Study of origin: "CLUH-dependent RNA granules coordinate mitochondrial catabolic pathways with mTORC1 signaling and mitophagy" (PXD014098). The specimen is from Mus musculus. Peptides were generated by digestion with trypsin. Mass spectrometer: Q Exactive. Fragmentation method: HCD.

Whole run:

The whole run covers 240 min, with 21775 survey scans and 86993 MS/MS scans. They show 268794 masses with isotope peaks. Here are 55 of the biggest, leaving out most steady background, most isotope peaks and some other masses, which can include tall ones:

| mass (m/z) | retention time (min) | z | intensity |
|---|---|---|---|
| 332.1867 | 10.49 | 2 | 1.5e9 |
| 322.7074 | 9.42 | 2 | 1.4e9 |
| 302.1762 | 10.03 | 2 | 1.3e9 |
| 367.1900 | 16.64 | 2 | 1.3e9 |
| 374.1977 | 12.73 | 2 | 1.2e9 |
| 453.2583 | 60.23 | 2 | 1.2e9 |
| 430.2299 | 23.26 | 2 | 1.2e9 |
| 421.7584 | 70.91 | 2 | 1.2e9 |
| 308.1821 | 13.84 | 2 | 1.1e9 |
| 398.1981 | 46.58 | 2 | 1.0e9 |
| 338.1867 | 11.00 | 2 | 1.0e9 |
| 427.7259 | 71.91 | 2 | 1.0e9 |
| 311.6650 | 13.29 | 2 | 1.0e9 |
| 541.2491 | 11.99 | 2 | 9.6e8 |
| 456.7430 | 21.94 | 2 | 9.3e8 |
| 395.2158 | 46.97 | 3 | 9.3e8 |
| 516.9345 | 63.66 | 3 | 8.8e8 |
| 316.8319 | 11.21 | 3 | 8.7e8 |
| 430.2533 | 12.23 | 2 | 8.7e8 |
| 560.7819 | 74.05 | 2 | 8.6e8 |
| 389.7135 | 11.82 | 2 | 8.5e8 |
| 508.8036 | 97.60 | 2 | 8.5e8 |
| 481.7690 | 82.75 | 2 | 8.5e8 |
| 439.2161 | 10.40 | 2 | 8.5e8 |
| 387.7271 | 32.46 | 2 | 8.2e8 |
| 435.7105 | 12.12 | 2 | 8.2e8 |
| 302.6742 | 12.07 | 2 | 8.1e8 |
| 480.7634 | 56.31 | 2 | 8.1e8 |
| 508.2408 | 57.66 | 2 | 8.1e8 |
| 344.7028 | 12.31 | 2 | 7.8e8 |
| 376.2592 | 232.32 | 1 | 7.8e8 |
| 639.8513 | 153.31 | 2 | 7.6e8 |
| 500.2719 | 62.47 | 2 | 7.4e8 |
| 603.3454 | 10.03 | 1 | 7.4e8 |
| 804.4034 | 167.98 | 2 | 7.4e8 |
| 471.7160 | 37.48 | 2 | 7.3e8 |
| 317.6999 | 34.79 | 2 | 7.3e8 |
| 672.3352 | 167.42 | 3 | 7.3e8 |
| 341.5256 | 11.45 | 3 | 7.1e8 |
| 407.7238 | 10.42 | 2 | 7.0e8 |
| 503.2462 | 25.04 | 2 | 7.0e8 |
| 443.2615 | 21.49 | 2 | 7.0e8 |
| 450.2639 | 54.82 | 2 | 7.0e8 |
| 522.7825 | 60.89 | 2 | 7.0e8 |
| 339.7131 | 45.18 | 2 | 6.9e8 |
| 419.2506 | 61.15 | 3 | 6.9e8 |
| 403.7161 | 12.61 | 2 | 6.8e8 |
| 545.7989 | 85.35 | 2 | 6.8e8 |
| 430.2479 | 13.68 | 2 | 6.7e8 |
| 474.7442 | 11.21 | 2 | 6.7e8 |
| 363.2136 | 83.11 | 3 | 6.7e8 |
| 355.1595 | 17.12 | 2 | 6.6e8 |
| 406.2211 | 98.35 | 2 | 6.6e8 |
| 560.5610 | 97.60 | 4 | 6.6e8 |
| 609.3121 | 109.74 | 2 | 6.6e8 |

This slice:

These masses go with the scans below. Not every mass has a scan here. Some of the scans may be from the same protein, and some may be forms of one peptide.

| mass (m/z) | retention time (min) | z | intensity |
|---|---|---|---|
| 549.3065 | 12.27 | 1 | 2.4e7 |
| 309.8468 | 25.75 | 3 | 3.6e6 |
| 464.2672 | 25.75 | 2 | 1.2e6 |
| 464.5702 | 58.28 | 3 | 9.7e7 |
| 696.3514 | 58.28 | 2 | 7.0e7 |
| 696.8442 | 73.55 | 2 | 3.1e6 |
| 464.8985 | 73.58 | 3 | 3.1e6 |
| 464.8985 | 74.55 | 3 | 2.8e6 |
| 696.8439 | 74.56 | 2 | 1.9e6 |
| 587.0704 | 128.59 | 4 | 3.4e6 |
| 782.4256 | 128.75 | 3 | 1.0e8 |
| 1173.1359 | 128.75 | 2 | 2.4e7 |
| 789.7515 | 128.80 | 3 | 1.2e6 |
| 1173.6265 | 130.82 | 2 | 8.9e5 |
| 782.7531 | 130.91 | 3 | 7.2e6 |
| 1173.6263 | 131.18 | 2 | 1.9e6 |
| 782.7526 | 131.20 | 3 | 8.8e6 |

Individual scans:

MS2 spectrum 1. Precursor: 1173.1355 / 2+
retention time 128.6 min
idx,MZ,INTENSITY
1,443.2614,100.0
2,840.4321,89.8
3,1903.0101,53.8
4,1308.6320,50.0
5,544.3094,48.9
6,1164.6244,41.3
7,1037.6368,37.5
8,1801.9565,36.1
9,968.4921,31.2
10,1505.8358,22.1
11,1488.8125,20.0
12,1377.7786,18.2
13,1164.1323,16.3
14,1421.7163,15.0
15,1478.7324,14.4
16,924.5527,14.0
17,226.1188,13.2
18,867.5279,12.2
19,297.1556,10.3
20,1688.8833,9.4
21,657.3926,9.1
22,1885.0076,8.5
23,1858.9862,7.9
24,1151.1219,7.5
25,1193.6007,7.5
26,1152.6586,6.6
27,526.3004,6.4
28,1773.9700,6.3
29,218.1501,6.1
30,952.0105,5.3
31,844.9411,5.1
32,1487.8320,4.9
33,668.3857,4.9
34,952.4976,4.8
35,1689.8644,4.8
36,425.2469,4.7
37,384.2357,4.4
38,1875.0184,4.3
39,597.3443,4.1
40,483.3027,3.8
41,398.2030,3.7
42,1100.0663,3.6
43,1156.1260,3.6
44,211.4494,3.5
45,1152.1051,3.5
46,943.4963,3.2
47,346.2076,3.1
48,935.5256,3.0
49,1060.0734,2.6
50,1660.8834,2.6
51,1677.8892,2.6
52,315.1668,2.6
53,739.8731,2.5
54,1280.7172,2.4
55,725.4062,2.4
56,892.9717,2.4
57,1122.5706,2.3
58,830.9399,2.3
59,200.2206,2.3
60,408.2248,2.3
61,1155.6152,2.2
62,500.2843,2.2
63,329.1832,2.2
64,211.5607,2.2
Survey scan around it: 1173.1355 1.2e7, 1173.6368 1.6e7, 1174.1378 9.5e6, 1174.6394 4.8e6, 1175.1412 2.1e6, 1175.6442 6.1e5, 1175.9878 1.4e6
Likeliest peptide: NLRVNAGDQPGADLGPLITPQAK (very strong, 99%)
From: Methylmalonate-semialdehyde/malonate-semialdehyde dehydrogenase [acylating], mitochondrial (Aldh6a1, Q9EQ20)
Peak assignments: 218.1501: y2; 226.1188: QP internal; 297.1556: PQA internal; 329.1832: y3-NH3; 346.2076: y3; 384.2357: b3; 398.2030: TPQA internal; 443.2614: y4; 483.3027: b4; 526.3004: y5-H2O; 544.3094: y5; 597.3443: b5; 657.3926: y6; 668.3857: b6; 725.4062: b7; 739.8731: b15++; 830.9399: y17-NH3++; 840.4321: b8; 844.9411: b17++; 867.5279: y8; 892.9717: b18-NH3++; 924.5527: y9; 943.4963: b19-NH3++; 952.0105: b19++; 968.4921: b9; 1037.6368: y10; 1122.5706: b11; 1152.6586: y11; 1164.1323: precursor-H2O++; 1164.6244: precursor-NH3++; 1193.6007: b12; 1280.7172: y13; 1308.6320: b13; 1377.7786: y14; 1421.7163: b14; 1478.7324: b15; 1487.8320: y15-H2O; 1488.8125: y15-NH3; 1505.8358: y15; 1660.8834: a17; 1677.8892: y17; 1688.8833: b17; 1773.9700: a18; 1801.9565: b18; 1875.0184: a19; 1885.0076: b19-H2O; 1903.0101: b19

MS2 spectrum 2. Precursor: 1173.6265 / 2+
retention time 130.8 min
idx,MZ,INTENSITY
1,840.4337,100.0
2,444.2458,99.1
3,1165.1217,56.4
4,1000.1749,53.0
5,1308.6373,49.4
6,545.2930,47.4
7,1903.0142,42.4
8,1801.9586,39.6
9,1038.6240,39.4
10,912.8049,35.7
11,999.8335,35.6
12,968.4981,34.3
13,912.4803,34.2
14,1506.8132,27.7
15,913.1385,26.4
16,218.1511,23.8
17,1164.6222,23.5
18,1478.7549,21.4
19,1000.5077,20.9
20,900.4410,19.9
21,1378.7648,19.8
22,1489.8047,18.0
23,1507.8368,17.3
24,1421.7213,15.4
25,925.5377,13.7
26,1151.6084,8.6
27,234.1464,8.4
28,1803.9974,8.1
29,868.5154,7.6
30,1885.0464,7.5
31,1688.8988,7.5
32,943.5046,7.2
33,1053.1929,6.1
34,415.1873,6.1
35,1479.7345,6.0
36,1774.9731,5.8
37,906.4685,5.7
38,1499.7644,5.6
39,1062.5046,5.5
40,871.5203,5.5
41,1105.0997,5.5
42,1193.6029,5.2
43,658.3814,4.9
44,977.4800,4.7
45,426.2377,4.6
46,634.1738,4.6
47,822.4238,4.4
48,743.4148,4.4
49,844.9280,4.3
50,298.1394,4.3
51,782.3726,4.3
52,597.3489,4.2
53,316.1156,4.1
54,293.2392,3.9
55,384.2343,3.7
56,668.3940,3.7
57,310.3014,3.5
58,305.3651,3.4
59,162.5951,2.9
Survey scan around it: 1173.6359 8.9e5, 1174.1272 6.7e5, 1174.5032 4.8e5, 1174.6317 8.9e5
Against scan 1, this peptide measures about 0.98 Da heavier. Shared peaks include scan 1's b12, b13, b14, b15, b17, b18, b19 and y2. Shifted by that mass: scan 1's y4 to 444.2458, y5 to 545.2930, y6 to 658.3814, y8 to 868.5154, y9 to 925.5377.
Likeliest peptide: NLRVNAGDQPGADLGPLITPQ(deam)AK (very strong, 98%)
From: Methylmalonate-semialdehyde/malonate-semialdehyde dehydrogenase [acylating], mitochondrial (Aldh6a1, Q9EQ20)
Peak assignments: 218.1511: y2; 298.1394: PQ(deam)A internal; 384.2343: b3; 426.2377: y4-H2O; 444.2458: y4; 545.2930: y5; 597.3489: b5; 658.3814: y6; 668.3940: b6; 822.4238: b8-H2O; 840.4337: b8; 868.5154: y8; 925.5377: y9; 943.5046: b19-NH3++; 968.4981: b9; 1038.6240: y10; 1164.6222: precursor-H2O++; 1165.1217: precursor-NH3++; 1193.6029: b12; 1308.6373: b13; 1378.7648: y14; 1421.7213: b14; 1478.7549: b15; 1489.8047: y15-NH3; 1506.8132: y15; 1688.8988: b17; 1801.9586: b18; 1903.0142: b19

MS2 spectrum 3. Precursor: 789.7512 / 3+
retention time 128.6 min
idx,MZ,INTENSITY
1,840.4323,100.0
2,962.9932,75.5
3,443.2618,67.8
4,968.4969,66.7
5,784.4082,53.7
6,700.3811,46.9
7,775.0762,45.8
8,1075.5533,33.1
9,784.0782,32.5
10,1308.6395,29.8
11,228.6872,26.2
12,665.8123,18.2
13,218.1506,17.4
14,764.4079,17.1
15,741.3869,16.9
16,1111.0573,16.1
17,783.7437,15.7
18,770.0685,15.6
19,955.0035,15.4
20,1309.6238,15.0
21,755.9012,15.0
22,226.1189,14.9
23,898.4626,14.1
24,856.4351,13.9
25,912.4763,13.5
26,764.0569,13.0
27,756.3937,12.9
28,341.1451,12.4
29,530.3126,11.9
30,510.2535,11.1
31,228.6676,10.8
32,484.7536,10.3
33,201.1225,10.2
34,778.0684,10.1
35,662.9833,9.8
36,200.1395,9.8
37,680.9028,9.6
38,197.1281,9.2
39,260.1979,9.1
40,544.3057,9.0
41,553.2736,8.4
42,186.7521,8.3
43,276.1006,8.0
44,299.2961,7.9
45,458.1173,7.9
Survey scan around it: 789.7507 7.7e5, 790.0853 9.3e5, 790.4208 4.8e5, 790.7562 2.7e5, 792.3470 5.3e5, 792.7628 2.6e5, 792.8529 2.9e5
Likeliest peptide: NLRVNAGDQPGADLGPLITPQAK + a sodium ion in place of a proton (+21.982 Da) (site open) (weak, 40%)
From: Methylmalonate-semialdehyde/malonate-semialdehyde dehydrogenase [acylating], mitochondrial (Aldh6a1, Q9EQ20), if the peptide is right
Peak assignments: 200.1395: a2; 201.1225: y2-NH3; 218.1506: y2; 226.1189: QP internal; 341.1451: DQP internal; 443.2618: y4; 484.7536: b9++; 544.3057: y5; 553.2736: b11-NH3++; 665.8123: b13++; 700.3811: y14++; 755.9012: y15-NH3++; 764.4079: y15++; 783.7437: precursor-H2O+++; 784.0782: precursor-NH3+++; 784.4082: precursor-NH3+++ 13C; 840.4323: b8; 912.4763: b18++; 962.9932: b19++; 968.4969: b9; 1075.5533: b21++; 1111.0573: b22++

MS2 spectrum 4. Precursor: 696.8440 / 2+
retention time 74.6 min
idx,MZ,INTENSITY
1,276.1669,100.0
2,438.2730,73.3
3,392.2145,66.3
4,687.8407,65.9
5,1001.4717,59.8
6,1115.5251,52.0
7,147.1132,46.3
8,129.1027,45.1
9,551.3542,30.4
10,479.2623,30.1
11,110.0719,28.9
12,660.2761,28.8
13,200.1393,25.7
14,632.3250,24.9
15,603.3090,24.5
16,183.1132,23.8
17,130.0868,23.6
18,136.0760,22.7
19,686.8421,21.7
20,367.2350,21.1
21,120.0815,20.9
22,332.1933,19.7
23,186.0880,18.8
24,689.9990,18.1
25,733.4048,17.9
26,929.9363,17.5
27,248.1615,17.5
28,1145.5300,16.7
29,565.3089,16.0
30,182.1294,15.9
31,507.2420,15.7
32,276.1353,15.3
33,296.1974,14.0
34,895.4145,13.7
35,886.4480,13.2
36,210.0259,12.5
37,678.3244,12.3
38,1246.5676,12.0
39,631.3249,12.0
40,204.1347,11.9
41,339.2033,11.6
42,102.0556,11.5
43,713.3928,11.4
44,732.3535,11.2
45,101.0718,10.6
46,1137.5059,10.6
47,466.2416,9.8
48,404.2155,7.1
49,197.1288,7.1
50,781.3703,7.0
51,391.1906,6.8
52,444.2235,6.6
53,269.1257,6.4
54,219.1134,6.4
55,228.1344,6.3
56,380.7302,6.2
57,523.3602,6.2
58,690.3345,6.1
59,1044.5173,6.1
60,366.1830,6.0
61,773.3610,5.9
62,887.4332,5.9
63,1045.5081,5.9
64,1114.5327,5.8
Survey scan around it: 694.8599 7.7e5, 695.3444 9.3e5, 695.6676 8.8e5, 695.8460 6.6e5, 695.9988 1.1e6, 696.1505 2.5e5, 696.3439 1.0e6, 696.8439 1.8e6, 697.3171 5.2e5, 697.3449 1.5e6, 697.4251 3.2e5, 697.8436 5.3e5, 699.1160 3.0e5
Likeliest peptide: ERVC(cam)N(deam)LIDSGTK (very strong, 98%)
From: Methylmalonate-semialdehyde/malonate-semialdehyde dehydrogenase [acylating], mitochondrial (Aldh6a1, Q9EQ20)
Peak assignments: 102.0556: a1; 129.1027: y1-H2O; 130.0868: y1-NH3; 147.1132: y1; 248.1615: y2; 269.1257: b2-NH3; 392.2145: y4; 507.2420: y5; 632.3250: y11++; 660.2761: b5; 687.8407: precursor-H2O++; 733.4048: y7; 773.3610: b6; 886.4480: b7; 1001.4717: b8; 1145.5300: b10; 1246.5676: b11

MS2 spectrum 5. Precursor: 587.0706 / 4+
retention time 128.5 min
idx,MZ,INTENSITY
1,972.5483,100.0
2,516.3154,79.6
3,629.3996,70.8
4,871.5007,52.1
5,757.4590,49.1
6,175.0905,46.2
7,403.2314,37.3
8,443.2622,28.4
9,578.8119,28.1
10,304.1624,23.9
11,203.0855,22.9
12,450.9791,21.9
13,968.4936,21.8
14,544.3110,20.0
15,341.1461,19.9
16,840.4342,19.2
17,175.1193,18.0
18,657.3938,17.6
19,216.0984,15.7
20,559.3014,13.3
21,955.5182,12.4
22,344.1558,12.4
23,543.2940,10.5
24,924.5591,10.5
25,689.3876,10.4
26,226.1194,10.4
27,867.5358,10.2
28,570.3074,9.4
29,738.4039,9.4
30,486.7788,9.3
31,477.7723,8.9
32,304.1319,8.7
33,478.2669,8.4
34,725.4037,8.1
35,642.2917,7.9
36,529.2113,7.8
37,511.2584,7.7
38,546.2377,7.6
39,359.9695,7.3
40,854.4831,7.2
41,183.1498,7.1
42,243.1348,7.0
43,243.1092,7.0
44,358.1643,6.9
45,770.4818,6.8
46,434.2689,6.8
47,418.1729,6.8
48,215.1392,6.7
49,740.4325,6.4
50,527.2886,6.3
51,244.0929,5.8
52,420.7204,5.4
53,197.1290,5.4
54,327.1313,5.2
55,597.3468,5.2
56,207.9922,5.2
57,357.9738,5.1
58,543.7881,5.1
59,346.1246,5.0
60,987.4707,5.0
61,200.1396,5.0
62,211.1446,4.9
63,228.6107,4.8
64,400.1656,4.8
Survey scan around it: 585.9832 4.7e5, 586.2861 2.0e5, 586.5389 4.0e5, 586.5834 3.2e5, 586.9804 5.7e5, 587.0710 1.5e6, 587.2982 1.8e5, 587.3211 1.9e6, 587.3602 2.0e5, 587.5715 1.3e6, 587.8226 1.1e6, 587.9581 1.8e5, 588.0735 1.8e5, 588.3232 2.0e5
The same neutral mass as scan 1, in a different charge state and at about the same time. Shared peaks include that scan's b7, b8, b9, y4, y5, y6, y8 and y9.
Likeliest peptide: NLRVNAGDQPGADLGPLITPQAK (strong, 90%)
From: Methylmalonate-semialdehyde/malonate-semialdehyde dehydrogenase [acylating], mitochondrial (Aldh6a1, Q9EQ20)
Peak assignments: 200.1396: a2; 420.7204: b8++; 434.2689: y8++; 443.2622: y4; 527.2886: y5-NH3; 544.3110: y5; 597.3468: b5; 657.3938: y6; 689.3876: y14++; 725.4037: b7; 770.4818: y7; 840.4342: b8; 867.5358: y8; 924.5591: y9; 968.4936: b9

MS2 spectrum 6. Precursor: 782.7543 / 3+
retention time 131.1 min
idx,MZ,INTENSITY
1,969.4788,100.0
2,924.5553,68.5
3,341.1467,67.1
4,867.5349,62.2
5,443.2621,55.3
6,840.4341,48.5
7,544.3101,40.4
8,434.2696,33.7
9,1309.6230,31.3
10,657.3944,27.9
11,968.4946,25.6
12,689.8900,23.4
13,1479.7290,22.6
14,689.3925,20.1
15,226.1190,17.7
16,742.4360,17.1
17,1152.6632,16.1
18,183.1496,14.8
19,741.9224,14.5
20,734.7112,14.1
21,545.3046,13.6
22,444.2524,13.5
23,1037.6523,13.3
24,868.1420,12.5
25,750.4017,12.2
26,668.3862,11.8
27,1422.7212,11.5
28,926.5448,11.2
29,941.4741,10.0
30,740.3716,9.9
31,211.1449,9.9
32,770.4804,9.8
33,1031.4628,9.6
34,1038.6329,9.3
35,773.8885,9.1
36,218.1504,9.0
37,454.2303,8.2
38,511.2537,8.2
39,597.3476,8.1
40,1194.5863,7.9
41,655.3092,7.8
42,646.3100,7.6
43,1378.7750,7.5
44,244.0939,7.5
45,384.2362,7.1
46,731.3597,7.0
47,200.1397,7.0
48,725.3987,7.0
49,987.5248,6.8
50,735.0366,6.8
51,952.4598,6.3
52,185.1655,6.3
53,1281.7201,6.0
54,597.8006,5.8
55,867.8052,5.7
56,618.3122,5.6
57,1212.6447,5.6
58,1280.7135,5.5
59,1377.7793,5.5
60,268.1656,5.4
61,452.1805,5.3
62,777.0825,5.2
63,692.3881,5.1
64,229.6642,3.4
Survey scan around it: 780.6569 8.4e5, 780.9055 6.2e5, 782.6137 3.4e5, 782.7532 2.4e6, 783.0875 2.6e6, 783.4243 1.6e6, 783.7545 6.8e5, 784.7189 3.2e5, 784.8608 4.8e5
Same neutral mass as scan 2, at another charge and at about the same time. A modification may sit on another residue here, which would move the fragments between the two sites. The peaks in common include scan 2's b3, b5, b6, b8 and y2.
Likeliest peptide: NLRVNAGDQ(deam)PGADLGPLITPQAK (very strong, 99%)
From: Methylmalonate-semialdehyde/malonate-semialdehyde dehydrogenase [acylating], mitochondrial (Aldh6a1, Q9EQ20)
Peak assignments: 183.1496: PL-CO internal; 200.1397: a2; 211.1449: PL internal; 218.1504: y2; 226.1190: PQ internal; 244.0939: AGD internal; 268.1656: LGP internal; 341.1467: PGAD internal; 384.2362: b3; 434.2696: y8++; 443.2621: y4; 454.2303: PGADL internal; 511.2537: PGADLG internal; 544.3101: y5; 597.3476: b5; 597.8006: b12++; 646.3100: b13-H2O++; 655.3092: b13++; 657.3944: y6; 668.3862: b6; 689.3925: y14++; 689.8900: y14++ 13C; 725.3987: b7; 731.3597: b15-H2O++; 740.3716: b15++; 770.4804: y7; 777.0825: precursor-NH3+++; 840.4341: b8; 867.5349: y8; 924.5553: y9; 952.4598: b9-NH3; 969.4788: b9; 1152.6632: y11; 1194.5863: b12; 1280.7135: y13; 1281.7201: y13 13C; 1309.6230: b13; 1377.7793: y14; 1378.7750: y14 13C; 1479.7290: b15

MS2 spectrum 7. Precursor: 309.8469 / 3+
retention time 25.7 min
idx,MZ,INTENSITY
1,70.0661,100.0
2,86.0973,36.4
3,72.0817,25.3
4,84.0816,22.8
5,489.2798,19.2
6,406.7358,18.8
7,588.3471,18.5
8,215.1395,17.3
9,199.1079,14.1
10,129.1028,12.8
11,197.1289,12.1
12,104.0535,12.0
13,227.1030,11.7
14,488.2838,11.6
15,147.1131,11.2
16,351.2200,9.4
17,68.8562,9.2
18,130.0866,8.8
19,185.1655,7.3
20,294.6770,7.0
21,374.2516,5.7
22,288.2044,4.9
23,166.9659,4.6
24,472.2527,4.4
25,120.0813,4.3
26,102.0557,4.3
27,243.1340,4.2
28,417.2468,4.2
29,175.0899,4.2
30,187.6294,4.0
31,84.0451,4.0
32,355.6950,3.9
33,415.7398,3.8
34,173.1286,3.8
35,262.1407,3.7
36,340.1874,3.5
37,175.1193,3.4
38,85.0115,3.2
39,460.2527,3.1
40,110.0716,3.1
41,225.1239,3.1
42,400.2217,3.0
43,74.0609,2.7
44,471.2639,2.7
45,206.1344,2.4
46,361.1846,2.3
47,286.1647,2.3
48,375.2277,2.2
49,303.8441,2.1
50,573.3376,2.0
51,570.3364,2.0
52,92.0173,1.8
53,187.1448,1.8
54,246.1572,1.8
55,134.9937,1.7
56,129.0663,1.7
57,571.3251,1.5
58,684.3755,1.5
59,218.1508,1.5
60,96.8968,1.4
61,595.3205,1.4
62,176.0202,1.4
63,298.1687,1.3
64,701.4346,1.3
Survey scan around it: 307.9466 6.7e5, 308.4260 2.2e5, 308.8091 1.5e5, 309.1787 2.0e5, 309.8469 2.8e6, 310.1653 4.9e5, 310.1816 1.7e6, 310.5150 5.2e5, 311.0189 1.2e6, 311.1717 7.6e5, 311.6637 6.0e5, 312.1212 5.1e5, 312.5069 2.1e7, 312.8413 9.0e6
Likeliest peptide: PELVDRAK (very strong, 99%)
From: Methylmalonate-semialdehyde/malonate-semialdehyde dehydrogenase [acylating], mitochondrial (Aldh6a1, Q9EQ20)
Peak assignments: 70.0661: Imm-P; 72.0817: Imm-V; 74.0609: y1++; 84.0451: Imm-E-H2O; 84.0816: Imm-K-NH3; 86.0973: Imm-L/I; 102.0557: Imm-E; 129.1028: y1-H2O; 130.0866: y1-NH3; 147.1131: y1; 187.6294: y3++; 199.1079: a2; 215.1395: EL-CO internal; 218.1508: y2; 225.1239: EL-H2O internal; 227.1030: b2; 243.1340: EL internal; 286.1647: y5-NH3++; 294.6770: y5++; 303.8441: precursor-H2O+++; 340.1874: b3; 351.2200: y6++; 355.6950: b6++; 374.2516: y3; 406.7358: y7-H2O++; 415.7398: y7++; 471.2639: y4-H2O; 472.2527: y4-NH3; 489.2798: y4; 570.3364: y5-H2O; 571.3251: y5-NH3; 588.3471: y5; 701.4346: y6

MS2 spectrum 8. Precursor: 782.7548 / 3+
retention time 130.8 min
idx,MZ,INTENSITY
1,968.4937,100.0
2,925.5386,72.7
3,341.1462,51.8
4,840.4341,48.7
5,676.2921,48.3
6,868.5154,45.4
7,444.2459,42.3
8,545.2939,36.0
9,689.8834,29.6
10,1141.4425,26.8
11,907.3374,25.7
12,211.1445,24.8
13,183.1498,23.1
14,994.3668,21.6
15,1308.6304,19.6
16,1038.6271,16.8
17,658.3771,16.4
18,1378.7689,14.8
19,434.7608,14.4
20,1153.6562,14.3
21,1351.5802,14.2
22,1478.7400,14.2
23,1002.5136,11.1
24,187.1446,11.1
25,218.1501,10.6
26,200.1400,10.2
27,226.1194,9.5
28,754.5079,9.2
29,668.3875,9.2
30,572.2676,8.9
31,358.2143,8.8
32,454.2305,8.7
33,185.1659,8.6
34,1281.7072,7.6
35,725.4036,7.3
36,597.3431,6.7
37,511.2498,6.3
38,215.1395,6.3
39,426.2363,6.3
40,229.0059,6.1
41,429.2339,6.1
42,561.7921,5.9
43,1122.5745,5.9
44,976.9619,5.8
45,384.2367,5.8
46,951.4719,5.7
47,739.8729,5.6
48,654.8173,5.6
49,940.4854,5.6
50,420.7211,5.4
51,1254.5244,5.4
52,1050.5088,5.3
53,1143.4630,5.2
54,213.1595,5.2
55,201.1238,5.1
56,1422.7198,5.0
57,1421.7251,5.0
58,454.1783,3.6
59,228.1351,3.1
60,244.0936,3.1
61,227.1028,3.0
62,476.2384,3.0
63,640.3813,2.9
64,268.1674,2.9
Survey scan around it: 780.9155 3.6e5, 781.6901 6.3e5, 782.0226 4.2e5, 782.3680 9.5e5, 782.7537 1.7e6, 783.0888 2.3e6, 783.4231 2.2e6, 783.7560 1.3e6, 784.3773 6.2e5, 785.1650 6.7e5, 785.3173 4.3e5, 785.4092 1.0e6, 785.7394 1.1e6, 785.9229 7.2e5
Same precursor as scan 6 and at about the same time. A modification may sit on another residue here, which would move the fragments between the two sites. The peaks in common include that scan's b3, b5, b6, b7, b8 and y2.
Likeliest peptide: NLRVNAGDQPGADLGPLITPQ(deam)AK (very strong, 98%)
From: Methylmalonate-semialdehyde/malonate-semialdehyde dehydrogenase [acylating], mitochondrial (Aldh6a1, Q9EQ20)
Peak assignments: 183.1498: PL-CO internal; 187.1446: IT-CO internal; 200.1400: a2; 201.1238: y2-NH3; 211.1445: PL internal; 215.1395: IT internal; 218.1501: y2; 226.1194: QP internal; 227.1028: PQ(deam) internal; 228.1351: b2; 244.0936: DQ internal; 268.1674: LGP internal; 341.1462: DQP internal; 384.2367: b3; 420.7211: b8++; 426.2363: y4-H2O; 434.7608: y8++; 444.2459: y4; 454.2305: PGADL internal; 476.2384: b9-NH3++; 511.2498: PGADLG internal; 545.2939: y5; 561.7921: b11++; 597.3431: b5; 654.8173: b13++; 658.3771: y6; 668.3875: b6; 689.8834: y14++; 725.4036: b7; 739.8729: b15++; 840.4341: b8; 868.5154: y8; 925.5386: y9; 951.4719: b9-NH3; 968.4937: b9; 1038.6271: y10; 1122.5745: b11; 1153.6562: y11; 1281.7072: y13; 1308.6304: b13; 1378.7689: y14; 1421.7251: b14; 1422.7198: b14 13C; 1478.7400: b15

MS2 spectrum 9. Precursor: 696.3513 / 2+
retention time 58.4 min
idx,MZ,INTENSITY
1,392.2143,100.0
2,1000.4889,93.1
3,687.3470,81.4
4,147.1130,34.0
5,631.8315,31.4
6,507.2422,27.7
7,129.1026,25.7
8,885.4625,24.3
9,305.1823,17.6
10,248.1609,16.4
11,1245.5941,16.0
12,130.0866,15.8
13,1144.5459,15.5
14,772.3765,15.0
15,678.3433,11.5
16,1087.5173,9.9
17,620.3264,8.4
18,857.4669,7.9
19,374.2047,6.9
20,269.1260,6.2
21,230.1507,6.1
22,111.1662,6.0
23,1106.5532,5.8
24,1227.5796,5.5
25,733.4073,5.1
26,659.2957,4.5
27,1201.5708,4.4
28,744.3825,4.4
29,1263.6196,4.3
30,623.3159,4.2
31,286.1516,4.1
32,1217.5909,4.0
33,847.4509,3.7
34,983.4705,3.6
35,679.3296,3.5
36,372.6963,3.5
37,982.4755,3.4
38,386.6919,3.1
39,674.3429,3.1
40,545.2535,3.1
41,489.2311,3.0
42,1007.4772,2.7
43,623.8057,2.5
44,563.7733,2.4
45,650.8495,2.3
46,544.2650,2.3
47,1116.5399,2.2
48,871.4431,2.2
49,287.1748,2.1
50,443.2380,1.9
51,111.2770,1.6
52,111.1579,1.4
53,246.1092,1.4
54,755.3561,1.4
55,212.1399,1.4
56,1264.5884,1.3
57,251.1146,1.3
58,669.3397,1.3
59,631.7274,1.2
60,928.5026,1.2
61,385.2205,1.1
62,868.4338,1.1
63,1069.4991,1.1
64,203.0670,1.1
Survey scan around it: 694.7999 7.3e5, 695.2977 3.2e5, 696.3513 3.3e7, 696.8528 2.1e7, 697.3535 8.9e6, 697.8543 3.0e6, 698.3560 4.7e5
Compared with scan 4, this peptide measures about 0.99 Da lighter. Shared peaks include that scan's y1, y2, y4, y5 and y7. Shifted by that mass: that scan's b5 to 659.2957, b6 to 772.3765, b7 to 885.4625, b8 to 1000.4889, b10 to 1144.5459.
Likeliest peptide: ERVC(cam)NLIDSGTK (very strong, 99%)
From: Methylmalonate-semialdehyde/malonate-semialdehyde dehydrogenase [acylating], mitochondrial (Aldh6a1, Q9EQ20)
Peak assignments: 129.1026: y1-H2O; 130.0866: y1-NH3; 147.1130: y1; 203.0670: DS internal; 230.1507: y2-H2O; 246.1092: SGT internal; 248.1609: y2; 269.1260: b2-NH3; 286.1516: b2; 287.1748: y3-H2O; 305.1823: y3; 374.2047: y4-H2O; 385.2205: b3; 386.6919: b6++; 392.2143: y4; 443.2380: b7++; 489.2311: y5-H2O; 507.2422: y5; 544.2650: b9++; 545.2535: b4; 563.7733: b10-H2O++; 620.3264: y6; 623.3159: y11-NH3++; 631.8315: y11++; 659.2957: b5; 687.3470: precursor-H2O++; 733.4073: y7; 744.3825: a6; 755.3561: b6-NH3; 772.3765: b6; 847.4509: y8; 857.4669: a7; 868.4338: b7-NH3; 885.4625: b7; 982.4755: b8-H2O; 983.4705: b8-NH3; 1000.4889: b8; 1007.4772: y9; 1087.5173: b9; 1106.5532: y10; 1144.5459: b10; 1217.5909: a11; 1227.5796: b11-H2O; 1245.5941: b11

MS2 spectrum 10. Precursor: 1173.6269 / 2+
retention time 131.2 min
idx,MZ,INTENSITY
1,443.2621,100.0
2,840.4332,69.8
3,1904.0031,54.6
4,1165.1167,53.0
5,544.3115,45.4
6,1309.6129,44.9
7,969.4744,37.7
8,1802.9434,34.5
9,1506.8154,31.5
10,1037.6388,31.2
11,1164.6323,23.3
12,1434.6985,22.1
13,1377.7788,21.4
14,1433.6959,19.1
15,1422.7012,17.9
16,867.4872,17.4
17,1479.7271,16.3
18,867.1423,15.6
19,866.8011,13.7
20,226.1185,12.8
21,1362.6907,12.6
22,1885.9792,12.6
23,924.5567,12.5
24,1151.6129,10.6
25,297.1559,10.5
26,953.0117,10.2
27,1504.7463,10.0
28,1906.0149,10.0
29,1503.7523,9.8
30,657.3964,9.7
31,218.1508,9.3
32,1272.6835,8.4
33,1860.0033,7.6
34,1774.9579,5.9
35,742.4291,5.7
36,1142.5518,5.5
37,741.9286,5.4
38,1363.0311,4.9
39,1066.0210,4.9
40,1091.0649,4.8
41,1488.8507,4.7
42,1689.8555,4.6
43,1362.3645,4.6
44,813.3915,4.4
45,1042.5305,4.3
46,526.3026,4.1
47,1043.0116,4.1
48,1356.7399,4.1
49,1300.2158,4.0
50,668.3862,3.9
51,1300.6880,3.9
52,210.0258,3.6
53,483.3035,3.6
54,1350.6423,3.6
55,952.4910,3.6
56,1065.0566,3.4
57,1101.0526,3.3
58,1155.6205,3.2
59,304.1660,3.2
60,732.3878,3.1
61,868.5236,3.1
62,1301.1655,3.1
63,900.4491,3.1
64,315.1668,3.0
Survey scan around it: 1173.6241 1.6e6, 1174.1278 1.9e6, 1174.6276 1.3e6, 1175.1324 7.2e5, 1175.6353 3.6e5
The same precursor as scan 2 and at about the same time. A modification may sit on another residue here, which would move the fragments between the two sites. Recurring here: scan 2's b6, b8, y2 and y15.
Likeliest peptide: NLRVNAGDQ(deam)PGADLGPLITPQAK (very strong, 99%)
From: Methylmalonate-semialdehyde/malonate-semialdehyde dehydrogenase [acylating], mitochondrial (Aldh6a1, Q9EQ20)
Peak assignments: 218.1508: y2; 226.1185: PQ internal; 297.1559: PQA internal; 443.2621: y4; 483.3035: b4; 526.3026: y5-H2O; 544.3115: y5; 657.3964: y6; 668.3862: b6; 840.4332: b8; 924.5567: y9; 952.4910: b19++; 969.4744: b9; 1037.6388: y10; 1065.0566: b21++; 1164.6323: precursor-H2O++; 1165.1167: precursor-NH3++; 1309.6129: b13; 1377.7788: y14; 1422.7012: b14; 1479.7271: b15; 1506.8154: y15; 1689.8555: b17; 1774.9579: a18; 1802.9434: b18; 1885.9792: b19-H2O; 1904.0031: b19

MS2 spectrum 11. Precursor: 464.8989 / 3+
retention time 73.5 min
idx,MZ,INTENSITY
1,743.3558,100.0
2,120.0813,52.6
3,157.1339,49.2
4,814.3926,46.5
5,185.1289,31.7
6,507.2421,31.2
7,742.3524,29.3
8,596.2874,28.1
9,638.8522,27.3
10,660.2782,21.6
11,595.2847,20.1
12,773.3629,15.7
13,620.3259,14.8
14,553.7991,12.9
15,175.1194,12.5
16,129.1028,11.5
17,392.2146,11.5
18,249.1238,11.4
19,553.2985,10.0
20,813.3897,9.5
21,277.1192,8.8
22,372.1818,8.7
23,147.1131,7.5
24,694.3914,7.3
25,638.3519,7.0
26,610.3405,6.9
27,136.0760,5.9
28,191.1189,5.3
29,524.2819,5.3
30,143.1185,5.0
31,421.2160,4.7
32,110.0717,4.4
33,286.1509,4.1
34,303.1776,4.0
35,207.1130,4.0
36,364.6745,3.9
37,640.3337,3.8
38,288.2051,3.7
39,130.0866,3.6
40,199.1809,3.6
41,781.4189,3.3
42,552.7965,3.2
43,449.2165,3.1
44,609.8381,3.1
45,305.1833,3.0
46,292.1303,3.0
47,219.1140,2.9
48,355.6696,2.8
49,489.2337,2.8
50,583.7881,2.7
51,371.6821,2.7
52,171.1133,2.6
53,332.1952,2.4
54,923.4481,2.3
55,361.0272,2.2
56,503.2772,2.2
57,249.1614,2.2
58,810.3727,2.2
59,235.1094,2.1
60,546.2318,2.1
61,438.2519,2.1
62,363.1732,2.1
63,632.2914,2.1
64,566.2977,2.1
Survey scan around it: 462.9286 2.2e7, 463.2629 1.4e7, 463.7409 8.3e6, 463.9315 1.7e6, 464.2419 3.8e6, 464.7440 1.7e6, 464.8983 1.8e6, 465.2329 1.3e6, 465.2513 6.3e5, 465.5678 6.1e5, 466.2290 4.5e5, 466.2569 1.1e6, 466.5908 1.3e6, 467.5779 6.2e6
Same neutral mass as scan 4, at another charge. Shared peaks include scan 4's b5, b6, y1, y4 and y5.
Likeliest peptide: ERVC(cam)N(deam)LIDSGTK (strong, 90%)
From: Methylmalonate-semialdehyde/malonate-semialdehyde dehydrogenase [acylating], mitochondrial (Aldh6a1, Q9EQ20)
Peak assignments: 129.1028: y1-H2O; 130.0866: y1-NH3; 147.1131: y1; 286.1509: b2; 305.1833: y3; 392.2146: y4; 489.2337: y5-H2O; 507.2421: y5; 620.3259: y6; 660.2782: b5; 773.3629: b6

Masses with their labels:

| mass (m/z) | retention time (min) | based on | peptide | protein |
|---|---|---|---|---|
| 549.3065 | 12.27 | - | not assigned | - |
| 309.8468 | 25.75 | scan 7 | PELVDRAK | Aldh6a1 |
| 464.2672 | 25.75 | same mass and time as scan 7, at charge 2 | PELVDRAK | Aldh6a1 |
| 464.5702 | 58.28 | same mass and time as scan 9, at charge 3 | ERVC(cam)NLIDSGTK | Aldh6a1 |
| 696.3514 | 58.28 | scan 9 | ERVC(cam)NLIDSGTK | Aldh6a1 |
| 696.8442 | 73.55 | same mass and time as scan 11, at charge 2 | ERVC(cam)N(deam)LIDSGTK | Aldh6a1 |
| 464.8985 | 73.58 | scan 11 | ERVC(cam)N(deam)LIDSGTK | Aldh6a1 |
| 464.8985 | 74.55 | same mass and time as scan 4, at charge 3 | ERVC(cam)N(deam)LIDSGTK | Aldh6a1 |
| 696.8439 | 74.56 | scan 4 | ERVC(cam)N(deam)LIDSGTK | Aldh6a1 |
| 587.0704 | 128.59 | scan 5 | NLRVNAGDQPGADLGPLITPQAK | Aldh6a1 |
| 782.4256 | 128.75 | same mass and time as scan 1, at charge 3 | NLRVNAGDQPGADLGPLITPQAK | Aldh6a1 |
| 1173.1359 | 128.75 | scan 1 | NLRVNAGDQPGADLGPLITPQAK | Aldh6a1 |
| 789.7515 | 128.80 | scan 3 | NLRVNAGDQPGADLGPLITPQAK with a sodium ion in place of a proton (+21.982 Da) (unlocalised) (only a guess) | Aldh6a1, if the peptide is right |
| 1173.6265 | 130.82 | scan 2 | NLRVNAGDQPGADLGPLITPQ(deam)AK | Aldh6a1 |
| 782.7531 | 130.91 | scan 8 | NLRVNAGDQPGADLGPLITPQ(deam)AK | Aldh6a1 |
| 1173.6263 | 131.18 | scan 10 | NLRVNAGDQ(deam)PGADLGPLITPQAK | Aldh6a1 |
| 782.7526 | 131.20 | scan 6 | NLRVNAGDQ(deam)PGADLGPLITPQAK | Aldh6a1 |

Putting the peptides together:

- Scans 1, 2, 4, 5, 6, 7, 8, 9, 10 and 11: 3 peptides of Methylmalonate-semialdehyde/malonate-semialdehyde dehydrogenase [acylating], mitochondrial (Aldh6a1, Q9EQ20). These scans cover residues 334-376 of its 535 residues. Scan 3 may belong here too.